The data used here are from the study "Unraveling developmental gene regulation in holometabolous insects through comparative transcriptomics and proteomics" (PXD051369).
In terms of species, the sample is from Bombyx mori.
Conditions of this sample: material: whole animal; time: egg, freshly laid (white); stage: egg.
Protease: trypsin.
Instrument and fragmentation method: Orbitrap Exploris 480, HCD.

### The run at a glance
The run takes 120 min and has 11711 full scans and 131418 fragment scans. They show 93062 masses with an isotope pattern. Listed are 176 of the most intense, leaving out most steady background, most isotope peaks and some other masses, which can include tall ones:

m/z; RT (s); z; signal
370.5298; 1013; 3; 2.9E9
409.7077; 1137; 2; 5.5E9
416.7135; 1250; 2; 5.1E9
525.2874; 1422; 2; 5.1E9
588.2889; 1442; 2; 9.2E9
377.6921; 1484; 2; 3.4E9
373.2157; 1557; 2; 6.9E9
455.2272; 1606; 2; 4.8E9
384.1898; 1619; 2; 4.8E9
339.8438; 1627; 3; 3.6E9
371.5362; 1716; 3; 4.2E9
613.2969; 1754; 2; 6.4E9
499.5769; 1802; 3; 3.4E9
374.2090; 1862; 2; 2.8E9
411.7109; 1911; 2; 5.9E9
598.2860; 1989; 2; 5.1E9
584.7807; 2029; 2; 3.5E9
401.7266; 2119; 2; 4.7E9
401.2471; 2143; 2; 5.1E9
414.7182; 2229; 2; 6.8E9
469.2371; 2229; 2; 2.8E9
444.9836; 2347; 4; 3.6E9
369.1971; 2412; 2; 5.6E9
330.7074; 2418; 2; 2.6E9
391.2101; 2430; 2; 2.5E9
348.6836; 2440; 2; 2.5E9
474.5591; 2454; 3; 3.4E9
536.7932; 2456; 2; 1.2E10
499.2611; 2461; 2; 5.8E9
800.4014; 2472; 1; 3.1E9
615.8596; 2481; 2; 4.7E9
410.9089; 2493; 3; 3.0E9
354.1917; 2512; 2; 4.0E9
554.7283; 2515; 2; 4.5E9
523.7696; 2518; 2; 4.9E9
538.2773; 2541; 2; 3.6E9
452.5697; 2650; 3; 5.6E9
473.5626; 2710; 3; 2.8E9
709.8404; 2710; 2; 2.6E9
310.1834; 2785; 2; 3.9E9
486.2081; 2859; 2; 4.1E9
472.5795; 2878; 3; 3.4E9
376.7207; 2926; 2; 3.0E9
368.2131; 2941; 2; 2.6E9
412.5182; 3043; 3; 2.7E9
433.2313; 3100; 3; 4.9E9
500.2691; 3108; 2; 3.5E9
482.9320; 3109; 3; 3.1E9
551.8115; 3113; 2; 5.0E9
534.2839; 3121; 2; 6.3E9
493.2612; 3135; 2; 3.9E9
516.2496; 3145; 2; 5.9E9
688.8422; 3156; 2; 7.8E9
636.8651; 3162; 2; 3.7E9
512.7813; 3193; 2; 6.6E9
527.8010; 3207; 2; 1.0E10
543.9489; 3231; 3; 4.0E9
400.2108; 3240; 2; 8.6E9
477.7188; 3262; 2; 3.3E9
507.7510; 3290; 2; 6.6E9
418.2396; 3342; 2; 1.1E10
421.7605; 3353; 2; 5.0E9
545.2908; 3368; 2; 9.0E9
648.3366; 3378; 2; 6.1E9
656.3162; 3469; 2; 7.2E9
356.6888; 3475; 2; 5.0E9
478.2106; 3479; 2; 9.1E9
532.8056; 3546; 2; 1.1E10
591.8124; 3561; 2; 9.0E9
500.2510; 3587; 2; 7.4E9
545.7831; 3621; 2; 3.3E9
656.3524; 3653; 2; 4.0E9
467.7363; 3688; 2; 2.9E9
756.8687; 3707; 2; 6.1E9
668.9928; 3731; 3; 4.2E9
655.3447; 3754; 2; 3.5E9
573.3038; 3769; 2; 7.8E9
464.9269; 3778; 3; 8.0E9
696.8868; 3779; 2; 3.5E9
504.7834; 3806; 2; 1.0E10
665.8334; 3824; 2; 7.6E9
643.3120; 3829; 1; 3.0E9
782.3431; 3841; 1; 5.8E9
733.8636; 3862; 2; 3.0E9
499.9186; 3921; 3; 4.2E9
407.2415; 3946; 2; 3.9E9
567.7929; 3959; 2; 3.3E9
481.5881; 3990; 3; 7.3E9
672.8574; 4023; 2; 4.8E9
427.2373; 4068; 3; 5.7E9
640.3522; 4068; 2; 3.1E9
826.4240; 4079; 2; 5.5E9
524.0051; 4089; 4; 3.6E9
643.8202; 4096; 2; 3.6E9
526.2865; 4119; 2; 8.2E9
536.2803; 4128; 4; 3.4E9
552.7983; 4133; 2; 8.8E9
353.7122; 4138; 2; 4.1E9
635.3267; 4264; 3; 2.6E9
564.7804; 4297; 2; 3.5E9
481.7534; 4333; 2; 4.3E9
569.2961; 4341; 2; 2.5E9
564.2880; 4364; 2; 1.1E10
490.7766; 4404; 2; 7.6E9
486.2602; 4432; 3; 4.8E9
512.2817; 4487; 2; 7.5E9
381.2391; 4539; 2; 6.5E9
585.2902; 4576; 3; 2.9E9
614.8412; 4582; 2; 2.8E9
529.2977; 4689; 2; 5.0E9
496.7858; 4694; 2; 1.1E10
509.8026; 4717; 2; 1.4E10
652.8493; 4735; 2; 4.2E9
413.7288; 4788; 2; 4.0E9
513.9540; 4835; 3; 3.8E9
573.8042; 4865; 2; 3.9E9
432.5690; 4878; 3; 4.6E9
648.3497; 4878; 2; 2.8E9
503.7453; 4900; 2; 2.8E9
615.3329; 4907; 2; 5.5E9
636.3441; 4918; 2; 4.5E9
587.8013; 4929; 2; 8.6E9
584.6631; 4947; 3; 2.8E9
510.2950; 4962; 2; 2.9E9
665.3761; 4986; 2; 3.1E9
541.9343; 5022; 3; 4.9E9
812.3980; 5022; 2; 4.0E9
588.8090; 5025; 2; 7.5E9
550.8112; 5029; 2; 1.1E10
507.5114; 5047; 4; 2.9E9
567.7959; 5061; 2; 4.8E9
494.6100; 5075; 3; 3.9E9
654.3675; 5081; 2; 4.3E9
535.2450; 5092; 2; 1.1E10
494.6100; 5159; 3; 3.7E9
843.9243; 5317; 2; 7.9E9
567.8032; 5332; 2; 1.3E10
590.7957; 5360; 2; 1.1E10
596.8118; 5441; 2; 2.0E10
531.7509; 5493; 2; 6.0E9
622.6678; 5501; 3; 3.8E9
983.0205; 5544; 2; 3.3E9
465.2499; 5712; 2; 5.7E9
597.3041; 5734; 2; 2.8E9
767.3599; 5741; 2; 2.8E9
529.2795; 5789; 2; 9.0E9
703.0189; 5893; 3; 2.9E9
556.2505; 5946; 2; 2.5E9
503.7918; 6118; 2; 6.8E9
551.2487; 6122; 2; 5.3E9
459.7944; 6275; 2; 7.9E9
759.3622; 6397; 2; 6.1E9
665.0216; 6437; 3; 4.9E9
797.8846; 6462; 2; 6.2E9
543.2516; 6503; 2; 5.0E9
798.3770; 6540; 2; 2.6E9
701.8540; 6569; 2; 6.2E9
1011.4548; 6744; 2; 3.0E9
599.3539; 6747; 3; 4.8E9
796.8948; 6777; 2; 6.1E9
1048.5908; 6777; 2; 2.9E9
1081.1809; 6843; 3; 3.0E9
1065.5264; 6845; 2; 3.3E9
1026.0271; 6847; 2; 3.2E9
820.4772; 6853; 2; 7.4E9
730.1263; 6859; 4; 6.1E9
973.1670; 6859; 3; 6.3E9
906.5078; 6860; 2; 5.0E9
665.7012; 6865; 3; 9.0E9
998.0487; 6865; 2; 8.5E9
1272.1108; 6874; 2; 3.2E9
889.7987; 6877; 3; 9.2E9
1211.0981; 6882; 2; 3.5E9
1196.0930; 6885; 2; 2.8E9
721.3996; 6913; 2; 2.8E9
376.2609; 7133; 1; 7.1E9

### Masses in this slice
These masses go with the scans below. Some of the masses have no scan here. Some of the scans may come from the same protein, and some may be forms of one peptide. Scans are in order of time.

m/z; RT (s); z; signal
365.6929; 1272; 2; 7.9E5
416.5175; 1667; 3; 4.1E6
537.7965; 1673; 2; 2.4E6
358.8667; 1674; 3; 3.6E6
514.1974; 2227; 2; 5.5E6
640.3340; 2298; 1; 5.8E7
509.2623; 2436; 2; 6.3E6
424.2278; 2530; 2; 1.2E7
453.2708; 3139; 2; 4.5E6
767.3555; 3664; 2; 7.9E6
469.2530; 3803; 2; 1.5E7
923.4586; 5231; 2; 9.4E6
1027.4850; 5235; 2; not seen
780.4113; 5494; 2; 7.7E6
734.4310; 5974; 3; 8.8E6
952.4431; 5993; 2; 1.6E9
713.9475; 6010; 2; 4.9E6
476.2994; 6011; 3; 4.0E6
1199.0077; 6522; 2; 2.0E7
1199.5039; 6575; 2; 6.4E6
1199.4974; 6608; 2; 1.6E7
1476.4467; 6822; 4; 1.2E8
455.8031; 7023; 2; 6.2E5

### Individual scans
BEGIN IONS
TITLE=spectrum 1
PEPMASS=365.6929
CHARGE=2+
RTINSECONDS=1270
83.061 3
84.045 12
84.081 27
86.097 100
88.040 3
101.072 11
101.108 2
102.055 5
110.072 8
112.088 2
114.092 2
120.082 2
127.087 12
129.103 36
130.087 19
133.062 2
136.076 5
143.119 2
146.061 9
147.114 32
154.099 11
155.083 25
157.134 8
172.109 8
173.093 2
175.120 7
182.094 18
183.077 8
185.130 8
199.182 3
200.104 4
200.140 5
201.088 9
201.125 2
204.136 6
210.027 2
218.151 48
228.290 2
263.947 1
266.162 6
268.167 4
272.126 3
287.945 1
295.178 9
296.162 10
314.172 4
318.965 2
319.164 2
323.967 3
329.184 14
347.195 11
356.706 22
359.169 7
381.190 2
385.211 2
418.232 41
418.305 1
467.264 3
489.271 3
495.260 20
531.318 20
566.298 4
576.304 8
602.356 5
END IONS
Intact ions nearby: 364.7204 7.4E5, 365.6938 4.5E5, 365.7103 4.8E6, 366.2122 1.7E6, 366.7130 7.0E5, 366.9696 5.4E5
What each peak is: L/I immonium at 86.097 | y1-H2O at 129.103 | y1 at 147.114 | K-NH3 immonium at 84.081 | b2 at 155.083 | y1-NH3 at 130.087 | a2 at 127.087 | y6 at 576.304 | y2 at 204.136 | y5 at 489.271 | D immonium at 88.040 | K immonium at 101.108 | y3 at 319.164
Interpretation: GPSGLDGK
Posterior probability: 98%
Protein: Eukaryotic translation initiation factor 3 subunit L (A0A8R2APX9)

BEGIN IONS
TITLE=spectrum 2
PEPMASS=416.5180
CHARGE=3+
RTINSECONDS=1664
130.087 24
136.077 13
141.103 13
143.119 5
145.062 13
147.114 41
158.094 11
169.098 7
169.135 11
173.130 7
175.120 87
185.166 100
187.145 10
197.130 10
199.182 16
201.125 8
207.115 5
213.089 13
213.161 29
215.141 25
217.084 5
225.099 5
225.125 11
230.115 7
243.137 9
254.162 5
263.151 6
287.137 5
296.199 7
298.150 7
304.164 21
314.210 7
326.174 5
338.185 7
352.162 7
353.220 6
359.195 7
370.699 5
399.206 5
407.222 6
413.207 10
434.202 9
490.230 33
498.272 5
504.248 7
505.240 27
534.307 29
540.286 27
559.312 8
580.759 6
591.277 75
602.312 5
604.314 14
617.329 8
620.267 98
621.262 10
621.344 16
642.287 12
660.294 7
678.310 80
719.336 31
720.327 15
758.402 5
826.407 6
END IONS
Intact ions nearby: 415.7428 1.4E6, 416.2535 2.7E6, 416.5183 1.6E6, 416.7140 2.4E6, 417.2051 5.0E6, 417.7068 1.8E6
What each peak is: y1 at 175.120 | y4 at 534.307 | y5 at 621.344 | y5-NH3 at 604.314 | b2 at 145.062 | Y immonium at 136.077 | y1-NH3 at 158.094 | y2 at 338.185 | y10(2+) at 580.759 | y6 at 758.402 | y6-H2O(2+) at 370.699
Interpretation: SGDDDHSPVYR
Posterior probability: 99%
Protein: dynamin GTPase (A0A8R2M1A6)

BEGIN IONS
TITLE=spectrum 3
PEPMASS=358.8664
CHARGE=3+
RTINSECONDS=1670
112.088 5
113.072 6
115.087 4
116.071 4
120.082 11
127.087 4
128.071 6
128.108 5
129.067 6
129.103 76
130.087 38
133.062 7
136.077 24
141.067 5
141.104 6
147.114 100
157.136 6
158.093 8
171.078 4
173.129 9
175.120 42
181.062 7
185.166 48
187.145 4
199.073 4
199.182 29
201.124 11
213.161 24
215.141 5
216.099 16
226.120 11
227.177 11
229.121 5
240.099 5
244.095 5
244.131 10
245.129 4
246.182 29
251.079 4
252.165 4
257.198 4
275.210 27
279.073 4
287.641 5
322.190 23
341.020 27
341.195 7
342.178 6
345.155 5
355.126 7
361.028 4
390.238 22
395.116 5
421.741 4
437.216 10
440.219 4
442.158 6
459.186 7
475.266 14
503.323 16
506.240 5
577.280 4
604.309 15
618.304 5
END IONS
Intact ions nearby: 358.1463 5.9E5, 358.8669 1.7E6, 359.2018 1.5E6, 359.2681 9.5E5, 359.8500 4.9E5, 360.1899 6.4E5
What each peak is: y1 at 147.114 | y1-H2O at 129.103 | y1-NH3 at 130.087 | y2 at 275.210 | y3 at 390.238 | y4 at 503.323 | b2 at 216.099 | b4 at 459.186 | b4-NH3 at 442.158 | y4(2+) at 252.165 | y7-NH3(2+) at 421.741 | y2-H2O at 257.198 | b2-NH3 at 199.073
Interpretation: SQQDIIDKK
Posterior probability: 99%
Protein: dynamin GTPase (A0A8R2M1A6)

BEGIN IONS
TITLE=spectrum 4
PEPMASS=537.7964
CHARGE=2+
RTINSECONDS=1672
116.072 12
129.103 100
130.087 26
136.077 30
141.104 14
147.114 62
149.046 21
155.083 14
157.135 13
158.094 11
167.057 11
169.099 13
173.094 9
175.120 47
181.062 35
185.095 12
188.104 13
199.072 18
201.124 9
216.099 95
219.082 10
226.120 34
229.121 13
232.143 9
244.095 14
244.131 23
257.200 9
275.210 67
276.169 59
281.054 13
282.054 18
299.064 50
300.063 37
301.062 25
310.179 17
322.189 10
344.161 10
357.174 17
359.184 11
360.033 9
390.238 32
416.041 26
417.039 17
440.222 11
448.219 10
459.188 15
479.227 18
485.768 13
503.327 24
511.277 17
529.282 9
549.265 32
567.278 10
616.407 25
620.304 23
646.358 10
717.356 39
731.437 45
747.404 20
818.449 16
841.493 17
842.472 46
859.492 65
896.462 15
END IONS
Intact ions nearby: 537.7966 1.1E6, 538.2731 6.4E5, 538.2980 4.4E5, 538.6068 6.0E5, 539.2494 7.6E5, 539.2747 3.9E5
The same neutral mass as scan 3, at another charge and at about the same time. The peaks in common include scan 3's b2, b4, y1, y2, y3 and y4.
What each peak is: y1-H2O at 129.103 | b2 at 216.099 | y2 at 275.210 | y7 at 859.492 | y1 at 147.114 | y7-NH3 at 842.472 | y6 at 731.437 | y3 at 390.238 | y1-NH3 at 130.087 | y5 at 616.407 | y4 at 503.327 | b2-NH3 at 199.072 | y7-H2O at 841.493 | b4 at 459.188 | y8-NH3(2+) at 485.768 | a2 at 188.104 | b3 at 344.161 | precursor-NH3(2+) at 529.282 | y2-H2O at 257.200
Interpretation: SQQDIIDKK
Posterior probability: 99%
Protein: dynamin GTPase (A0A8R2M1A6)
Probably co-isolated: KHTLAETDPATGDTR/3 at m/z 538.27, with y1 at 175.120 | y2 at 276.169 | y4 at 448.219 | y5 at 549.265 | y6 at 620.304 | y7 at 717.356

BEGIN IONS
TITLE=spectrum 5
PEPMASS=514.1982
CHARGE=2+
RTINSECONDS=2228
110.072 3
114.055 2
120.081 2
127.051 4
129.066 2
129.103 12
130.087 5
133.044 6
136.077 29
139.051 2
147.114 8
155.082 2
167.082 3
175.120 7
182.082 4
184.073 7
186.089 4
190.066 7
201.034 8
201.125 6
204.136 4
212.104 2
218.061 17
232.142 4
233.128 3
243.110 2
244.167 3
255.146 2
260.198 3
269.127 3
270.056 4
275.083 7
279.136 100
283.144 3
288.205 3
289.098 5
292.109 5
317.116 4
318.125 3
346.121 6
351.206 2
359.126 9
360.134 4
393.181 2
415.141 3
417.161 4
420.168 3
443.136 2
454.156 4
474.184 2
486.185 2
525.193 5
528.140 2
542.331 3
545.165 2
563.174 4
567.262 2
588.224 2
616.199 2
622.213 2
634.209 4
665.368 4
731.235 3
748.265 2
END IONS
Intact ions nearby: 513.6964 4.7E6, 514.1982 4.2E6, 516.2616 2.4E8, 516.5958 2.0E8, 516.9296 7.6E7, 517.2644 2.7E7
What each peak is: y2 at 279.136 | Y immonium at 136.077 | b2 at 218.061 | a2 at 190.066 | b3 at 275.083 | C(cam) immonium at 133.044 | internal GC(+57.02)GA at 346.121 | internal C(+57.02)GA at 289.098 | y1 at 182.082 | internal C(+57.02)GAA at 360.134 | b6 at 563.174 | internal AN at 186.089 | b7 at 634.209 | b8-NH3 at 731.235 | internal ANP at 283.144 | y3 at 393.181 | internal NP at 212.104 | internal GA at 129.066 | b7-H2O at 616.199 | b6-H2O at 545.165
Interpretation: GC(+57.02)GC(+57.02)GAANPY via the M+1 peak
Posterior probability: 99%
Protein: Chorion protein ERB.1 (P13532)

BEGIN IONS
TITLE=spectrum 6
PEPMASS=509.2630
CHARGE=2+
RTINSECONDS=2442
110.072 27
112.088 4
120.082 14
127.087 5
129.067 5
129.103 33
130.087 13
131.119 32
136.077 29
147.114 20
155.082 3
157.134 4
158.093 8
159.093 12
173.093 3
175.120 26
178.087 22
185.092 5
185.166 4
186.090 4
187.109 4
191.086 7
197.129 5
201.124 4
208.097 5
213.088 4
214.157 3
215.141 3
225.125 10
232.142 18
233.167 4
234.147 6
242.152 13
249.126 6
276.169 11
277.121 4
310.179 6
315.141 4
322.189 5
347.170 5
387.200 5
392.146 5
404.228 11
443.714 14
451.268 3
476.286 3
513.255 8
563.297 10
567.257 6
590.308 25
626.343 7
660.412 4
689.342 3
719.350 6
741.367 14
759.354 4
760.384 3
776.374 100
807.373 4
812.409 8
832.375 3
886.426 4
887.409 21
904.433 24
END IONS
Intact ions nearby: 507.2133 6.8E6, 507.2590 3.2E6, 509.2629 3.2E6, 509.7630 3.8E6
What each peak is: y6 at 776.374 | y1 at 175.120 | y4 at 590.308 | y7 at 904.433 | y7-NH3 at 887.409 | y7-H2O(2+) at 443.714 | b2 at 242.152 | W immonium at 159.093 | y2 at 276.169 | y3 at 404.228 | b2-NH3 at 225.125 | y1-NH3 at 158.093 | y5 at 719.350 | y3-NH3 at 387.200 | y6-NH3 at 759.354 | R-NH3 immonium at 112.088 | y7-H2O at 886.426 | internal QG at 186.090 | a2 at 214.157
Interpretation: IQGEWQTR
Posterior probability: 99%
Protein: UBA domain-containing protein (A0A8R2R5I2)

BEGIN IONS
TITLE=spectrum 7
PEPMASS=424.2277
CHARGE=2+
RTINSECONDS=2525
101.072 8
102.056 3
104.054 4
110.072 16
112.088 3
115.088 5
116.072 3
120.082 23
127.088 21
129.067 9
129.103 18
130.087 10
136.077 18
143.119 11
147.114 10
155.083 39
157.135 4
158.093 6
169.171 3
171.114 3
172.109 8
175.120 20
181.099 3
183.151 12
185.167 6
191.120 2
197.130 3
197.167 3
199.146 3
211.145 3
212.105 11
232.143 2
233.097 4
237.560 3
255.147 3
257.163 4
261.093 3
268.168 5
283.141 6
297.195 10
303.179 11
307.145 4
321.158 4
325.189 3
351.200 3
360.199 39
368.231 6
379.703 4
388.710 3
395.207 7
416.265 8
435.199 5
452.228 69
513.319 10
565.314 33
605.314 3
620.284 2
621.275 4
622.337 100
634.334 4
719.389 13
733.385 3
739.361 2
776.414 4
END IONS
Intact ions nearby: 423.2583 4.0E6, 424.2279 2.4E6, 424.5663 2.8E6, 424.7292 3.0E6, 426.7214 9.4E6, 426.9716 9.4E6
What each peak is: y6 at 622.337 | y4 at 452.228 | y7(2+) at 360.199 | internal GP at 155.083 | y5 at 565.314 | internal GP-CO at 127.088 | y1 at 175.120 | Y immonium at 136.077 | y7 at 719.389 | internal GPG at 212.105 | internal GL-CO at 143.119 | b2 at 129.067 | a2 at 101.072 | y3 at 395.207 | y1-NH3 at 158.093 | b4 at 283.141 | internal PGL at 268.168 | y4-NH3 at 435.199 | y8 at 776.414 | y2-NH3 at 321.158 | R-NH3 immonium at 112.088 | y6-NH3 at 605.314 | internal GL at 171.114 | internal GPGL at 325.189 | a4 at 255.147 | y8(2+) at 388.710
Interpretation: AGPGLGGYR
Posterior probability: 99%
Protein: Chorion protein ERB.1 (P13532)

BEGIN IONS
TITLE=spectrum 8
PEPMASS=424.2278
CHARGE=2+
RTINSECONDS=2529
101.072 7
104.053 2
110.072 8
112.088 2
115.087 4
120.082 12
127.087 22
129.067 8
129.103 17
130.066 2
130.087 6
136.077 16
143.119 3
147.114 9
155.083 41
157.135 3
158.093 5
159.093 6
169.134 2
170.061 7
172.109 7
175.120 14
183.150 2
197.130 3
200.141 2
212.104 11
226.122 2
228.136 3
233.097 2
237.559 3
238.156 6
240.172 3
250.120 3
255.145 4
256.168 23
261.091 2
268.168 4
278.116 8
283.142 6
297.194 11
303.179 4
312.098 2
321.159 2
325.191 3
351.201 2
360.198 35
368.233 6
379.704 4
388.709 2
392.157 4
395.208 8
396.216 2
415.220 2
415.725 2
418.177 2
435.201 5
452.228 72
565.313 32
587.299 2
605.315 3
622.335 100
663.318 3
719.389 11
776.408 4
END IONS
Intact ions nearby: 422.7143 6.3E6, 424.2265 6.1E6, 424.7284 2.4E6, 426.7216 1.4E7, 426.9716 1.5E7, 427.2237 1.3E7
The same precursor as scan 7 and at about the same time. The peaks in common include that scan's y3, y4, y5, y6, y7, y7(2+), y8 and y8(2+).
What each peak is: y6 at 622.335 | y4 at 452.228 | internal GP at 155.083 | y7(2+) at 360.198 | y5 at 565.313 | internal GP-CO at 127.087 | Y immonium at 136.077 | y1 at 175.120 | y7 at 719.389 | internal GPG at 212.104 | internal GGY at 278.116 | b2 at 129.067 | y3 at 395.208 | a2 at 101.072 | b4 at 283.142 | y4-NH3 at 435.201 | y1-NH3 at 158.093 | internal PGL at 268.168 | y8 at 776.408 | a4 at 255.145 | y6-NH3 at 605.315 | internal GPGL at 325.191 | internal GLG at 228.136 | y2-NH3 at 321.159 | precursor-H2O(2+) iso1 at 415.725 | b3 at 226.122 | precursor-H2O(2+) at 415.220 | y8(2+) at 388.709 | R-NH3 immonium at 112.088
Interpretation: AGPGLGGYR
Posterior probability: 99%
Protein: Chorion protein ERB.1 (P13532)

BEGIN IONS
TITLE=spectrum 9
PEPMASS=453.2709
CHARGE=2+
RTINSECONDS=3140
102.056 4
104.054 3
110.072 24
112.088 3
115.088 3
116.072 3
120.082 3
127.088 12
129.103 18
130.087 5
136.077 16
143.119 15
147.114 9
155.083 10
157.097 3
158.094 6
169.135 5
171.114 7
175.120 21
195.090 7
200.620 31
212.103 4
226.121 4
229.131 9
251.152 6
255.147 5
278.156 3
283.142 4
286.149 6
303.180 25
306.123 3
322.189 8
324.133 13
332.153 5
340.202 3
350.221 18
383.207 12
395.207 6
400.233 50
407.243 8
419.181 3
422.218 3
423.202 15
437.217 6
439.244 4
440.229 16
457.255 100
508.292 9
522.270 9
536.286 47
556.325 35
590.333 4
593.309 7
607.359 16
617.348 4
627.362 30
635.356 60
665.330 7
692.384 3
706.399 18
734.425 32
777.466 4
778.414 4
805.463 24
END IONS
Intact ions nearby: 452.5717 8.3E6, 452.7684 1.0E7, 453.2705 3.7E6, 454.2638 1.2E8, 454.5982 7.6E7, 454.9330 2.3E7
What each peak is: nothing assigned
Interpretation: none found
Some peaks fit a peptide that may have been co-isolated: VLHGEVVAVGPGAR/3 at m/z 454.26, with y1 at 175.120 | y3 at 303.180 | b3 at 350.221 | y4 at 400.233 | b4 at 407.243 | y5 at 457.255 | b5 at 536.286 | y7 at 627.362 | b6 at 635.356 | b7 at 734.425

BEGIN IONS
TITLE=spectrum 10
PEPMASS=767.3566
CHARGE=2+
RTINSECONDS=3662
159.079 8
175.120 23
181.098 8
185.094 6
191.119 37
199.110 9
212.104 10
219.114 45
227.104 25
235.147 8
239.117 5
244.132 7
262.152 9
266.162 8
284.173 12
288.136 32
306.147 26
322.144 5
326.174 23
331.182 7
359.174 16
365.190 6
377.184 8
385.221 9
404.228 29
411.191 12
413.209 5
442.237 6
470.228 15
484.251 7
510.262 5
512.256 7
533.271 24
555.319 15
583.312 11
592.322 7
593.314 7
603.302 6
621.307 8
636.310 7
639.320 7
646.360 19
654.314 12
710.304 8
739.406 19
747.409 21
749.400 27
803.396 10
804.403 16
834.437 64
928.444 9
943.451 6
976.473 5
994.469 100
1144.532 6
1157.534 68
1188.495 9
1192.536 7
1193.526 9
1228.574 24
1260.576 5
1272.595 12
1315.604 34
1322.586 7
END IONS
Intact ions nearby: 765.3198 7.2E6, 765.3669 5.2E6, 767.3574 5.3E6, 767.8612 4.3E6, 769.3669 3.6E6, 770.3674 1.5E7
What each peak is: y9 at 994.469 | y10 at 1157.534 | y8 at 834.437 | b2 at 219.114 | a2 at 191.119 | y12 at 1315.604 | b3-H2O at 288.136 | y4 at 404.228 | b3 at 306.147 | y5 at 533.271 | y11 at 1228.574 | y1 at 175.120 | y7 at 747.409 | y6 at 646.360 | b4-H2O at 359.174 | internal AS at 159.079 | b4 at 377.184 | internal SAY at 322.144
Interpretation: FASAYC(+57.02)STIEGTAR
Posterior probability: 99%
Protein: dynamin GTPase (A0A8R2M1A6)

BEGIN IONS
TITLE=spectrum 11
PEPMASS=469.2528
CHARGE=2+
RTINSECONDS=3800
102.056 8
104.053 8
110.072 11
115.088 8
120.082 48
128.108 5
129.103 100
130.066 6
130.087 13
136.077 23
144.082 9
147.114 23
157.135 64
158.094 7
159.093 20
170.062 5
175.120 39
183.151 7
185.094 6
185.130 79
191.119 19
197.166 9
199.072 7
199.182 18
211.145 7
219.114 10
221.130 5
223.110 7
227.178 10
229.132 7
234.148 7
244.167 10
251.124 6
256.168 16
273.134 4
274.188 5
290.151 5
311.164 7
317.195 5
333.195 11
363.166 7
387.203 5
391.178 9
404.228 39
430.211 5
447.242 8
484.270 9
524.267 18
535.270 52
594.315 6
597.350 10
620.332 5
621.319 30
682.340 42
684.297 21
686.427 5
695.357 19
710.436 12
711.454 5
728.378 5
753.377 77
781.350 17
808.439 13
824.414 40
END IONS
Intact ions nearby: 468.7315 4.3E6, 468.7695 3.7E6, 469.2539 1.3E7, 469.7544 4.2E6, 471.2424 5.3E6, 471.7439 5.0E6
What each peak is: b2 at 185.130 | y7 at 753.377 | a2 at 157.135 | y5 at 535.270 | F immonium at 120.082 | y6 at 682.340 | y8 at 824.414 | y4 at 404.228 | y1 at 175.120 | internal AF-CO at 191.119 | b3 at 256.168 | internal AF at 219.114 | M immonium at 104.053 | y1-NH3 at 158.094 | y2-NH3 at 229.132 | y3 at 317.195 | y4-NH3 at 387.203 | internal AAF at 290.151
Interpretation: LAAFMSAAR
Posterior probability: 99%
Protein: Eukaryotic translation initiation factor 3 subunit L (A0A8R2APX9)

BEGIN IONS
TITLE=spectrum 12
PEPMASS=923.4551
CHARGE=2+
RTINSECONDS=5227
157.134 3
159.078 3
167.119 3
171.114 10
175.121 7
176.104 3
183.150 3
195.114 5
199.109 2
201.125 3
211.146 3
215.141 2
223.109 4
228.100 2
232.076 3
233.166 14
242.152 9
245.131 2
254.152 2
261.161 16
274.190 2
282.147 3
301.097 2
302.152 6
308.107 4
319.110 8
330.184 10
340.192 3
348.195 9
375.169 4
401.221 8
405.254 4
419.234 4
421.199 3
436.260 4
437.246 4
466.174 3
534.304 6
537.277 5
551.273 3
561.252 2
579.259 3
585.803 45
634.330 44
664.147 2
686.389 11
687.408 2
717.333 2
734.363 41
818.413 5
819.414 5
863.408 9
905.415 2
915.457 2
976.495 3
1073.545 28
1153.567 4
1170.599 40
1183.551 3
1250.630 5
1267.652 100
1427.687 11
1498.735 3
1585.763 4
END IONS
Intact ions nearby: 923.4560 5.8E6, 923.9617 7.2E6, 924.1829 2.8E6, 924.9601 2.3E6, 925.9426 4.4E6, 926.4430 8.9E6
What each peak is: y12 at 1267.652 | y11(2+) at 585.803 | y12(2+) at 634.330 | y7 at 734.363 | y11 at 1170.599 | y10 at 1073.545 | b2 at 261.161 | a2 at 233.166 | y13 at 1427.687 | b3-H2O at 330.184 | b3 at 348.195 | y8 at 863.408 | b4-H2O at 401.221 | internal SAC(+57.02) at 319.110 | y1 at 175.121 | y12-NH3 at 1250.630 | y10(2+) at 537.277 | internal PP at 195.114 | y15 at 1585.763 | internal PPIE at 437.246 | b4 at 419.234 | internal PPPI at 405.254 | y11-NH3 at 1153.567 | internal SA at 159.078 | y14 at 1498.735 | internal PI-CO at 183.150 | b5 at 579.259 | internal PIE at 340.192 | a5 at 551.273 | internal LS at 201.125 | internal AC(+57.02) at 232.076 | internal PI at 211.146 | internal PP-CO at 167.119 | y9 at 976.495 | b5-H2O at 561.252 | internal SAC(+57.02)-H2O at 301.097 | y7-NH3 at 717.333
Interpretation: FLSAC(+57.02)PPPIEPGANYGR
Posterior probability: 99%
Protein: Eukaryotic translation initiation factor 3 subunit L (A0A8R2APX9)

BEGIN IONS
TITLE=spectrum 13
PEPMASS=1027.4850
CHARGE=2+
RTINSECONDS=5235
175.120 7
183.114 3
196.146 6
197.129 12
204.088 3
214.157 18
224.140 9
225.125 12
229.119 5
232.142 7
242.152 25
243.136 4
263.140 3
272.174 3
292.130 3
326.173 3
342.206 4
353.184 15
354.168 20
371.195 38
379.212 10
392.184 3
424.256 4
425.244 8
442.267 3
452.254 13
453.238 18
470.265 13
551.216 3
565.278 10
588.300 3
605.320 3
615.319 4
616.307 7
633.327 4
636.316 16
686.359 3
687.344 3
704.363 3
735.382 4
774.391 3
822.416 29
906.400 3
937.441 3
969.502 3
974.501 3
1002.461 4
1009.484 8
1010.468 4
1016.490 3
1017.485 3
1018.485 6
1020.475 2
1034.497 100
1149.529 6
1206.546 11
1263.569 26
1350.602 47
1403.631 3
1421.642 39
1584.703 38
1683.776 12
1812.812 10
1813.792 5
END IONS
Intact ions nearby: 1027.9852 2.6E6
What each peak is: y10 at 1034.497 | y14 at 1350.602 | y15 at 1421.642 | y16 at 1584.703 | b3 at 371.195 | y8 at 822.416 | y13 at 1263.569 | b2 at 242.152 | b3-NH3 at 354.168 | a2 at 214.157 | b4-NH3 at 453.238 | y6 at 636.316 | b3-H2O at 353.184 | b4 at 470.265 | b4-H2O at 452.254 | y17 at 1683.776 | b2-NH3 at 225.125 | y12 at 1206.546 | y3 at 379.212 | y5 at 565.278 | y18 at 1812.812 | b2-H2O at 224.140 | y1 at 175.120 | y2 at 232.142 | b5-NH3 at 616.307 | precursor-H2O(2+) at 1018.485 | y11 at 1149.529 | internal EV at 229.119 | b10-H2O at 1002.461 | b5-H2O at 615.319 | internal LEV at 342.206 | internal LE at 243.136 | y7 at 735.382 | b5 at 633.327 | b6-H2O at 686.359 | y15-H2O at 1403.631 | a4 at 442.267 | b6-NH3 at 687.344 | y10-H2O iso1 at 1017.485 | internal EVY at 392.184 | internal VY at 263.140 | y10-H2O at 1016.490 | b6 at 704.363 | y9 at 937.441 | b10 at 1020.475
Interpretation: QLEVYASGGDPDSVAGEFGR
Posterior probability: 99%
Protein: Eukaryotic translation initiation factor 3 subunit L (A0A8R2APX9)

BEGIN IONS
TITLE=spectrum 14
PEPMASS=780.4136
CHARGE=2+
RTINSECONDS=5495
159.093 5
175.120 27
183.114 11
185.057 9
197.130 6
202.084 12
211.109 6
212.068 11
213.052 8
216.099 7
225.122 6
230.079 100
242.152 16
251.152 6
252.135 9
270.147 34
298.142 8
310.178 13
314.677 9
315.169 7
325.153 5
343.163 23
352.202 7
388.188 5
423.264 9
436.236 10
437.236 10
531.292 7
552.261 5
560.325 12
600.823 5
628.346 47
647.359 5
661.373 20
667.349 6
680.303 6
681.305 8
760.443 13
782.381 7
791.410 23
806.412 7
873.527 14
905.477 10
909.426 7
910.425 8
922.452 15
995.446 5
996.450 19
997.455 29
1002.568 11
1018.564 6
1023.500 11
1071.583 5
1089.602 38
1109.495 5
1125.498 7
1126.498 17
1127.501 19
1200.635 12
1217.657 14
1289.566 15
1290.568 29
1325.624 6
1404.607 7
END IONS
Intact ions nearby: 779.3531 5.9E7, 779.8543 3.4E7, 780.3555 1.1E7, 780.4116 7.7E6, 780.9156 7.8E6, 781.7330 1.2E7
What each peak is: b2 at 230.079 | y9 at 1089.602 | b3 at 343.163 | y5 at 661.373 | y10 at 1217.657 | y7 at 873.527 | y6 at 760.443 | y2 at 310.178 | y4 at 560.325 | y10-NH3 at 1200.635 | a2 at 202.084 | b2-H2O at 212.068 | y8 at 1002.568 | y3 at 423.264 | b2-NH3 at 213.052 | a3 at 315.169 | b7-H2O at 782.381 | internal THL at 352.202 | y10-NH3(2+) at 600.823 | y9-H2O at 1071.583 | b3-H2O at 325.153
Interpretation: DNLQSELVTHLYK
Posterior probability: 99%
Protein: dynamin GTPase (A0A8R2M1A6)

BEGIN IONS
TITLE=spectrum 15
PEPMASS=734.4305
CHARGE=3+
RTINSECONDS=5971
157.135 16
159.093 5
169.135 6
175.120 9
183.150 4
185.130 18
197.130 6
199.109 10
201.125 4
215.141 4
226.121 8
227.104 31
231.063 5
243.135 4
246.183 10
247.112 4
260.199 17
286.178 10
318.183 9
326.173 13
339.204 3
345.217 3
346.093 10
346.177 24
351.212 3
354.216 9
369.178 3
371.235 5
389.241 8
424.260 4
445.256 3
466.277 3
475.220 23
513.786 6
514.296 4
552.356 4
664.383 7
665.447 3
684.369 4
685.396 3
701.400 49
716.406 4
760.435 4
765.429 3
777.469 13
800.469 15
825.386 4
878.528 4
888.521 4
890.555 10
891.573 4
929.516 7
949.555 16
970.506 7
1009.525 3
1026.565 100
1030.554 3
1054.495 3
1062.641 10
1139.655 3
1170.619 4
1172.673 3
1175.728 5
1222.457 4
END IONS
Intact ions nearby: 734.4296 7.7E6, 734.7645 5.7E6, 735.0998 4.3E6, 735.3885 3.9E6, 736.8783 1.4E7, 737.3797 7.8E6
What each peak is: y9 at 1026.565 | y6 at 701.400 | internal PE at 227.104 | y3-NH3 at 346.177 | b2 at 185.130 | a2 at 157.135 | b9 at 949.555 | y7 at 800.469 | internal PEV at 326.173 | b10 at 1062.641 | internal TP at 199.109 | b3 at 286.178 | internal PQK at 354.216 | y1 at 175.120 | internal PQ at 226.121 | internal PQKPVN at 664.383 | y8 at 929.516 | internal PV-CO at 169.135 | y9(2+) at 513.786 | internal PV at 197.130 | b11 at 1175.728 | internal LT at 215.141 | internal PVNL at 424.260 | y6-NH3 at 684.369 | y10 at 1139.655 | internal PIQ at 339.204 | b9-H2O(2+) at 466.277
Interpretation: ALTPQKPVNLLPEVPIQTSR
Posterior probability: 90%
Protein: dynamin GTPase (A0A8R2M1A6)

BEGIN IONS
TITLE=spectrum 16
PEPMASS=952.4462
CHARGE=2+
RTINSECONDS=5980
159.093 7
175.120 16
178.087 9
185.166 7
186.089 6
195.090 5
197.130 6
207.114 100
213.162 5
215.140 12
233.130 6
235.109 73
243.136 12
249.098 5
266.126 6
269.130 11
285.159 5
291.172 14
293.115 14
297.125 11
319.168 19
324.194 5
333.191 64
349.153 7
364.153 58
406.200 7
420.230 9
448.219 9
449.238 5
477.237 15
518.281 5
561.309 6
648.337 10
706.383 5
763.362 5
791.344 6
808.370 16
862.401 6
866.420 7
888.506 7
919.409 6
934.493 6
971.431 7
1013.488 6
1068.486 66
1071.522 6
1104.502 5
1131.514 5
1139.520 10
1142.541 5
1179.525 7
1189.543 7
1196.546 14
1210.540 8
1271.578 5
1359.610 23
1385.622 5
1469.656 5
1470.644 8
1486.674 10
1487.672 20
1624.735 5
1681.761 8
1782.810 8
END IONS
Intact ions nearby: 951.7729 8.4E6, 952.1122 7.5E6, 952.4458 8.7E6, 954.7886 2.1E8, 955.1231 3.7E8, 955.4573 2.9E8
What each peak is: nothing assigned
Interpretation: no confident match
Some peaks fit a peptide that may have been co-isolated: AYELVANYFTGHQYQPYC(+57.02)SIDGTR/3 at m/z 951.77, with y1 at 175.120 | b2 at 235.109 | y3 at 333.191 | b3 at 364.153 | y4 at 448.219 | b4 at 477.237 | y8 at 971.431

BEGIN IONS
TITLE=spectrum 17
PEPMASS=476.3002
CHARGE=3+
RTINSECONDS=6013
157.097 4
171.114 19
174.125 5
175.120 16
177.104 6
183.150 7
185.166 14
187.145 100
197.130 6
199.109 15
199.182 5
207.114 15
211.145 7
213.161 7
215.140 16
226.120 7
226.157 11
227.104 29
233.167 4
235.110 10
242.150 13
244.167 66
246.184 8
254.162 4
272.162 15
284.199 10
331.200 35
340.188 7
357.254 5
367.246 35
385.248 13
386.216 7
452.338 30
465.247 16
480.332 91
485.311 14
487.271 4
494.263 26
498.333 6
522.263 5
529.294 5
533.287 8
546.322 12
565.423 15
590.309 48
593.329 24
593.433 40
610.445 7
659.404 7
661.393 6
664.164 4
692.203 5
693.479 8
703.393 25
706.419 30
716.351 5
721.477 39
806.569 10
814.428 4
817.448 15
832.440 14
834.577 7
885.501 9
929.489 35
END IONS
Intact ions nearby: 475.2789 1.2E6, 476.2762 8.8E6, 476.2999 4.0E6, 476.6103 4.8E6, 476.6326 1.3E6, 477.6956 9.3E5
What each peak is: b4 at 480.332 | y2 at 244.167 | b6 at 721.477 | b3 at 367.246 | y3 at 331.200 | y6 at 706.419 | a4 at 452.338 | y4 at 494.263 | y5 at 593.329 | b3-H2O(2+) at 175.120 | y7-NH3 at 817.448 | y2-H2O at 226.157 | a6 at 693.479 | b2 at 254.162 | y3-H2O(2+) at 157.097
Interpretation: RPLILQLVYSPK
Posterior probability: 99%
Protein: dynamin GTPase (A0A8R2M1A6)

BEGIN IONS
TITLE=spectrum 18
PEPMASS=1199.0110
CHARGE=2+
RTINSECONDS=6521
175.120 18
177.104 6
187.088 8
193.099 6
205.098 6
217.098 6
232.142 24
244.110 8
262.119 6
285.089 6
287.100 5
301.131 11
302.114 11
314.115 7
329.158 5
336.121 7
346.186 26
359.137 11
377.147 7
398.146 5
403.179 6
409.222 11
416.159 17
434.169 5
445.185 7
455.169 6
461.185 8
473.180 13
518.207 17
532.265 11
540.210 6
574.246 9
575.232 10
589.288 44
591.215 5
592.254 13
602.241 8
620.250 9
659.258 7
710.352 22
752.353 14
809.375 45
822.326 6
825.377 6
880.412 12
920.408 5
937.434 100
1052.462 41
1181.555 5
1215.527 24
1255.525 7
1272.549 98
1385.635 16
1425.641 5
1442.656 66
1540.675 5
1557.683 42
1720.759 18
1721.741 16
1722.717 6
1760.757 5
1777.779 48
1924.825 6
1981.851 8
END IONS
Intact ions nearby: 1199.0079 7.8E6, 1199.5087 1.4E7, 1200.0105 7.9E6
What each peak is: y9 at 937.434 | y12 at 1272.549 | y14 at 1442.656 | y17 at 1777.779 | y7 at 809.375 | y5 at 589.288 | y15 at 1557.683 | y10 at 1052.462 | y3 at 346.186 | y11 at 1215.527 | y2 at 232.142 | y1 at 175.120 | y16 at 1720.759 | b4 at 416.159 | y13 at 1385.635 | y6 at 752.353 | b5 at 473.180 | a6 at 592.254 | y8 at 880.412 | internal WD at 302.114 | y4 at 532.265 | internal GWD at 359.137 | b3 at 301.131 | b6 at 620.250 | internal GW at 244.110 | b6-H2O at 602.241 | y19 at 1981.851 | internal GYD at 336.121 | b7-H2O at 659.258 | y12-NH3 at 1255.525 | internal DGFG at 377.147 | a5 at 445.185 | b5-H2O at 455.169 | b8-H2O at 822.326 | y18 at 1924.825 | internal GF-CO at 177.104 | internal GF at 205.098 | internal GFG at 262.119 | y17-NH3 at 1760.757 | y9-NH3 at 920.408 | y3-NH3 at 329.158 | y14-NH3 at 1425.641 | b4-H2O at 398.146
Interpretation: GGWDGFGYDGLGYDGAGYGWNGR
Posterior probability: 99%
Protein: Chorion protein ERB.1 (P13532)

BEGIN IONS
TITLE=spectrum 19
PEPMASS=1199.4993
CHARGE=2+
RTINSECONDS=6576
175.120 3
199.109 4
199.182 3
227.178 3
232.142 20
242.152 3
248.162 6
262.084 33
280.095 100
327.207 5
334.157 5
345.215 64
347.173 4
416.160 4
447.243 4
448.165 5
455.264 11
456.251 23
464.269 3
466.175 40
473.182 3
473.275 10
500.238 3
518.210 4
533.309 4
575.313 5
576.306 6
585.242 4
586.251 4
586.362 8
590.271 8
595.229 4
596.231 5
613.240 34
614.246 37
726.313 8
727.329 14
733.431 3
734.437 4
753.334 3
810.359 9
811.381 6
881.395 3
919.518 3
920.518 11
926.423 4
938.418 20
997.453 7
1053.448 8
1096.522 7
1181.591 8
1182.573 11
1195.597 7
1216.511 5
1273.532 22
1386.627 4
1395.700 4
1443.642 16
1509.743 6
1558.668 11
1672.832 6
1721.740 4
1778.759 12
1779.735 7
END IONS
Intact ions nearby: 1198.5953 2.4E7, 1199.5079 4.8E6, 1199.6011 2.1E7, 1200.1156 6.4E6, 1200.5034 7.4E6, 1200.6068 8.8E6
Relative to scan 18, this peptide measures about 0.98 Da heavier. Recurring here: scan 18's b4, b5, y1 and y2. Moved by the same mass: that scan's y5 to 590.271, y6 to 753.334, y7 to 810.359, y8 to 881.395, y9 to 938.418.
What each peak is: y12 at 1273.532 | y2 at 232.142 | y9 at 938.418 | y14 at 1443.642 | y17 at 1778.759 | y15 at 1558.668 | y7 at 810.359 | y10 at 1053.448 | y5 at 590.271 | y11 at 1216.511 | y16 at 1721.740 | b4 at 416.160 | y3 at 347.173 | y13 at 1386.627 | y6 at 753.334 | y1 at 175.120 | b5 at 473.182 | y8 at 881.395
Interpretation: GGWDGFGYDGLGYDGAGYGWN(+0.98)GR
Posterior probability: 99%
Protein: Chorion protein ERB.1 (P13532)

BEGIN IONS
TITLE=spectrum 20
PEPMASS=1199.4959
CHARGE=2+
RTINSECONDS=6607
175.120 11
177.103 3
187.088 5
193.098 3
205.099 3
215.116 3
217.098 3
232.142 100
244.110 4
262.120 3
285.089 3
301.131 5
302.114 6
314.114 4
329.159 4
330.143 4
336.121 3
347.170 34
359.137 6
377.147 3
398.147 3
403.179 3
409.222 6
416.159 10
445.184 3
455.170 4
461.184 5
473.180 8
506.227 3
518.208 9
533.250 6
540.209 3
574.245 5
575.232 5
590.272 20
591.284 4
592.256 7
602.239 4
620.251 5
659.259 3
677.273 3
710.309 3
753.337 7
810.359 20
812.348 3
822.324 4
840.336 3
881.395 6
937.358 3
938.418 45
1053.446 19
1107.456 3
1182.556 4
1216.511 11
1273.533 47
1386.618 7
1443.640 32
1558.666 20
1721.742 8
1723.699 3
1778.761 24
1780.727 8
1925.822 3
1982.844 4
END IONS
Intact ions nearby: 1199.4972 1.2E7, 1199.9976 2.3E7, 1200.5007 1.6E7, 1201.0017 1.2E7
Same precursor as scan 19. Recurring here: scan 19's y10, y11, y12, y13, y14, y15, y16 and y17.
What each peak is: y2 at 232.142 | y12 at 1273.533 | y9 at 938.418 | y3 at 347.170 | y14 at 1443.640 | y17 at 1778.761 | y5 at 590.272 | y15 at 1558.666 | y7 at 810.359 | y10 at 1053.446 | y1 at 175.120 | y11 at 1216.511 | b4 at 416.159 | y16 at 1721.742 | b5 at 473.180 | a6 at 592.256 | y13 at 1386.618 | y6 at 753.337 | y4 at 533.250 | y8 at 881.395 | internal GWD at 359.137 | internal WD at 302.114 | b3 at 301.131 | b6 at 620.251 | y19 at 1982.844 | y3-H2O at 329.159 | b8-H2O at 822.324 | y3-NH3 at 330.143 | internal GW at 244.110 | b6-H2O at 602.239 | b5-H2O at 455.170 | internal DGFG at 377.147 | b7-H2O at 659.259 | internal GFG at 262.120 | internal GF-CO at 177.103 | a5 at 445.184 | internal GF at 205.099 | internal GYD at 336.121 | b4-H2O at 398.147 | b7 at 677.273 | y18 at 1925.822 | b11-H2O at 1107.456 | b8 at 840.336 | b9-H2O at 937.358 | y2-NH3 at 215.116
Interpretation: GGWDGFGYDGLGYDGAGYGWN(+0.98)GR
Posterior probability: 99%
Protein: Chorion protein ERB.1 (P13532)

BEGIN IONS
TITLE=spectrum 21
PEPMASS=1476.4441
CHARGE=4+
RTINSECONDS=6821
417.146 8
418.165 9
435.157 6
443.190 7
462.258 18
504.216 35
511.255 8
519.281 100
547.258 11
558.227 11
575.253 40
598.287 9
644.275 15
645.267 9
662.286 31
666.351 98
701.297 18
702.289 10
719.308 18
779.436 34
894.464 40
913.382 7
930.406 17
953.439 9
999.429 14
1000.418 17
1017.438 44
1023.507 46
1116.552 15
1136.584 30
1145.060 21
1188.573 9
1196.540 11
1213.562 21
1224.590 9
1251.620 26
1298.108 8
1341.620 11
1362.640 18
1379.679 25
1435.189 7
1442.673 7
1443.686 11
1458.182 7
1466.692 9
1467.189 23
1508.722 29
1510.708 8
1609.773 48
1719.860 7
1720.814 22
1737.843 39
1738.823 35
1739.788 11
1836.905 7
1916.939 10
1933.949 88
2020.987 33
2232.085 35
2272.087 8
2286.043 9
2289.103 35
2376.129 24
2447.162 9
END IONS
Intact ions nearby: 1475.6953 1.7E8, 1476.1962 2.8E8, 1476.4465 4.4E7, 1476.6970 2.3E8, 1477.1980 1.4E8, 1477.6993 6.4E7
What each peak is: nothing assigned
Interpretation: none found
Some peaks fit a peptide that may have been co-isolated: NIEM(+15.99)ASGPNSPVQTEQDIEDIFGDSLK/2 at m/z 1475.70, with y4 at 462.258 | b4 at 504.216 | y5 at 519.281 | b5 at 575.253 | b6 at 662.286 | y6 at 666.351 | b7 at 719.308 | y10 at 1136.584 | y17 at 1933.949 | y21 at 2289.103 | y22 at 2376.129 | y23 at 2447.162

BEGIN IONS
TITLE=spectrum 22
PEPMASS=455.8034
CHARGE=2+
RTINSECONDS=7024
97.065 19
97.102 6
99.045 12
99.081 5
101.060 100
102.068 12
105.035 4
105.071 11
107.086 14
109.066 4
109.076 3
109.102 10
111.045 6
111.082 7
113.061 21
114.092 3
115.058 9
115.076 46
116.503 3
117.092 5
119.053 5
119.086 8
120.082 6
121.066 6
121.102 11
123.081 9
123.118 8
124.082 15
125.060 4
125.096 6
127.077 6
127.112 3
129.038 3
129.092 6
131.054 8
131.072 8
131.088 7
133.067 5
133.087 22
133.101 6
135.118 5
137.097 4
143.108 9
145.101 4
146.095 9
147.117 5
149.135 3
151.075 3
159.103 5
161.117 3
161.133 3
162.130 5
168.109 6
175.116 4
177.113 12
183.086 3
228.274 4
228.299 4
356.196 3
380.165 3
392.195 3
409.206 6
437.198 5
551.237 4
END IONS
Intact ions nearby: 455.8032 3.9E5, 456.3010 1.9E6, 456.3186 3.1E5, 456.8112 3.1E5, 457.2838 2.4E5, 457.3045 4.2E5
What each peak is: nothing assigned
Interpretation: unidentified

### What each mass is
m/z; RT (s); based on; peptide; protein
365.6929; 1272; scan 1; GPSGLDGK; Eukaryotic translation initiation factor 3 subunit L (A0A8R2APX9)
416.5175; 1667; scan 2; SGDDDHSPVYR; dynamin GTPase (A0A8R2M1A6)
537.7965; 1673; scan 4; SQQDIIDKK; dynamin GTPase (A0A8R2M1A6)
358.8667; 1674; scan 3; SQQDIIDKK; dynamin GTPase (A0A8R2M1A6)
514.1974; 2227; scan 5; GC(+57.02)GC(+57.02)GAANPY via the M+1 peak; Chorion protein ERB.1 (P13532)
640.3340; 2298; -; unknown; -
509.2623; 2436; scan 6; IQGEWQTR; UBA domain-containing protein (A0A8R2R5I2)
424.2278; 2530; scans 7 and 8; AGPGLGGYR; Chorion protein ERB.1 (P13532)
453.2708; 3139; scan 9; unknown; -
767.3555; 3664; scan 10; FASAYC(+57.02)STIEGTAR; dynamin GTPase (A0A8R2M1A6)
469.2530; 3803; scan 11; LAAFMSAAR; Eukaryotic translation initiation factor 3 subunit L (A0A8R2APX9)
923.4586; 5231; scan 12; FLSAC(+57.02)PPPIEPGANYGR; Eukaryotic translation initiation factor 3 subunit L (A0A8R2APX9)
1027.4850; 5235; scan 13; QLEVYASGGDPDSVAGEFGR; Eukaryotic translation initiation factor 3 subunit L (A0A8R2APX9)
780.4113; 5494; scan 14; DNLQSELVTHLYK; dynamin GTPase (A0A8R2M1A6)
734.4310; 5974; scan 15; ALTPQKPVNLLPEVPIQTSR; dynamin GTPase (A0A8R2M1A6)
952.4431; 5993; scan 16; unknown; -
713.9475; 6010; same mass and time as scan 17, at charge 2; RPLILQLVYSPK; dynamin GTPase (A0A8R2M1A6)
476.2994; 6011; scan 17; RPLILQLVYSPK; dynamin GTPase (A0A8R2M1A6)
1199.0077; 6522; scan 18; GGWDGFGYDGLGYDGAGYGWNGR; Chorion protein ERB.1 (P13532)
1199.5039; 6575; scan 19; GGWDGFGYDGLGYDGAGYGWN(+0.98)GR; Chorion protein ERB.1 (P13532)
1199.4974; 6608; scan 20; GGWDGFGYDGLGYDGAGYGWN(+0.98)GR; Chorion protein ERB.1 (P13532)
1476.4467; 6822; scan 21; unknown; -
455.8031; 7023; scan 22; unknown; -

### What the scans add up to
- Scans 1, 11, 12 and 13: 4 peptides of Eukaryotic translation initiation factor 3 subunit L (A0A8R2APX9). These scans cover residues 212-231, 390-406, 444-452 and 484-491 of its 541 residues.
- Scans 2, 3, 4, 10, 14, 15 and 17: 6 peptides of dynamin GTPase (A0A8R2M1A6). These scans cover residues 61-72, 248-256, 340-353, 514-524, 597-616 and 694-706 of its 750 residues.
- Scans 5, 7, 8, 18, 19 and 20: 3 peptides of Chorion protein ERB.1 (P13532). These scans cover residues 26-57 and 168-177 of its 177 residues.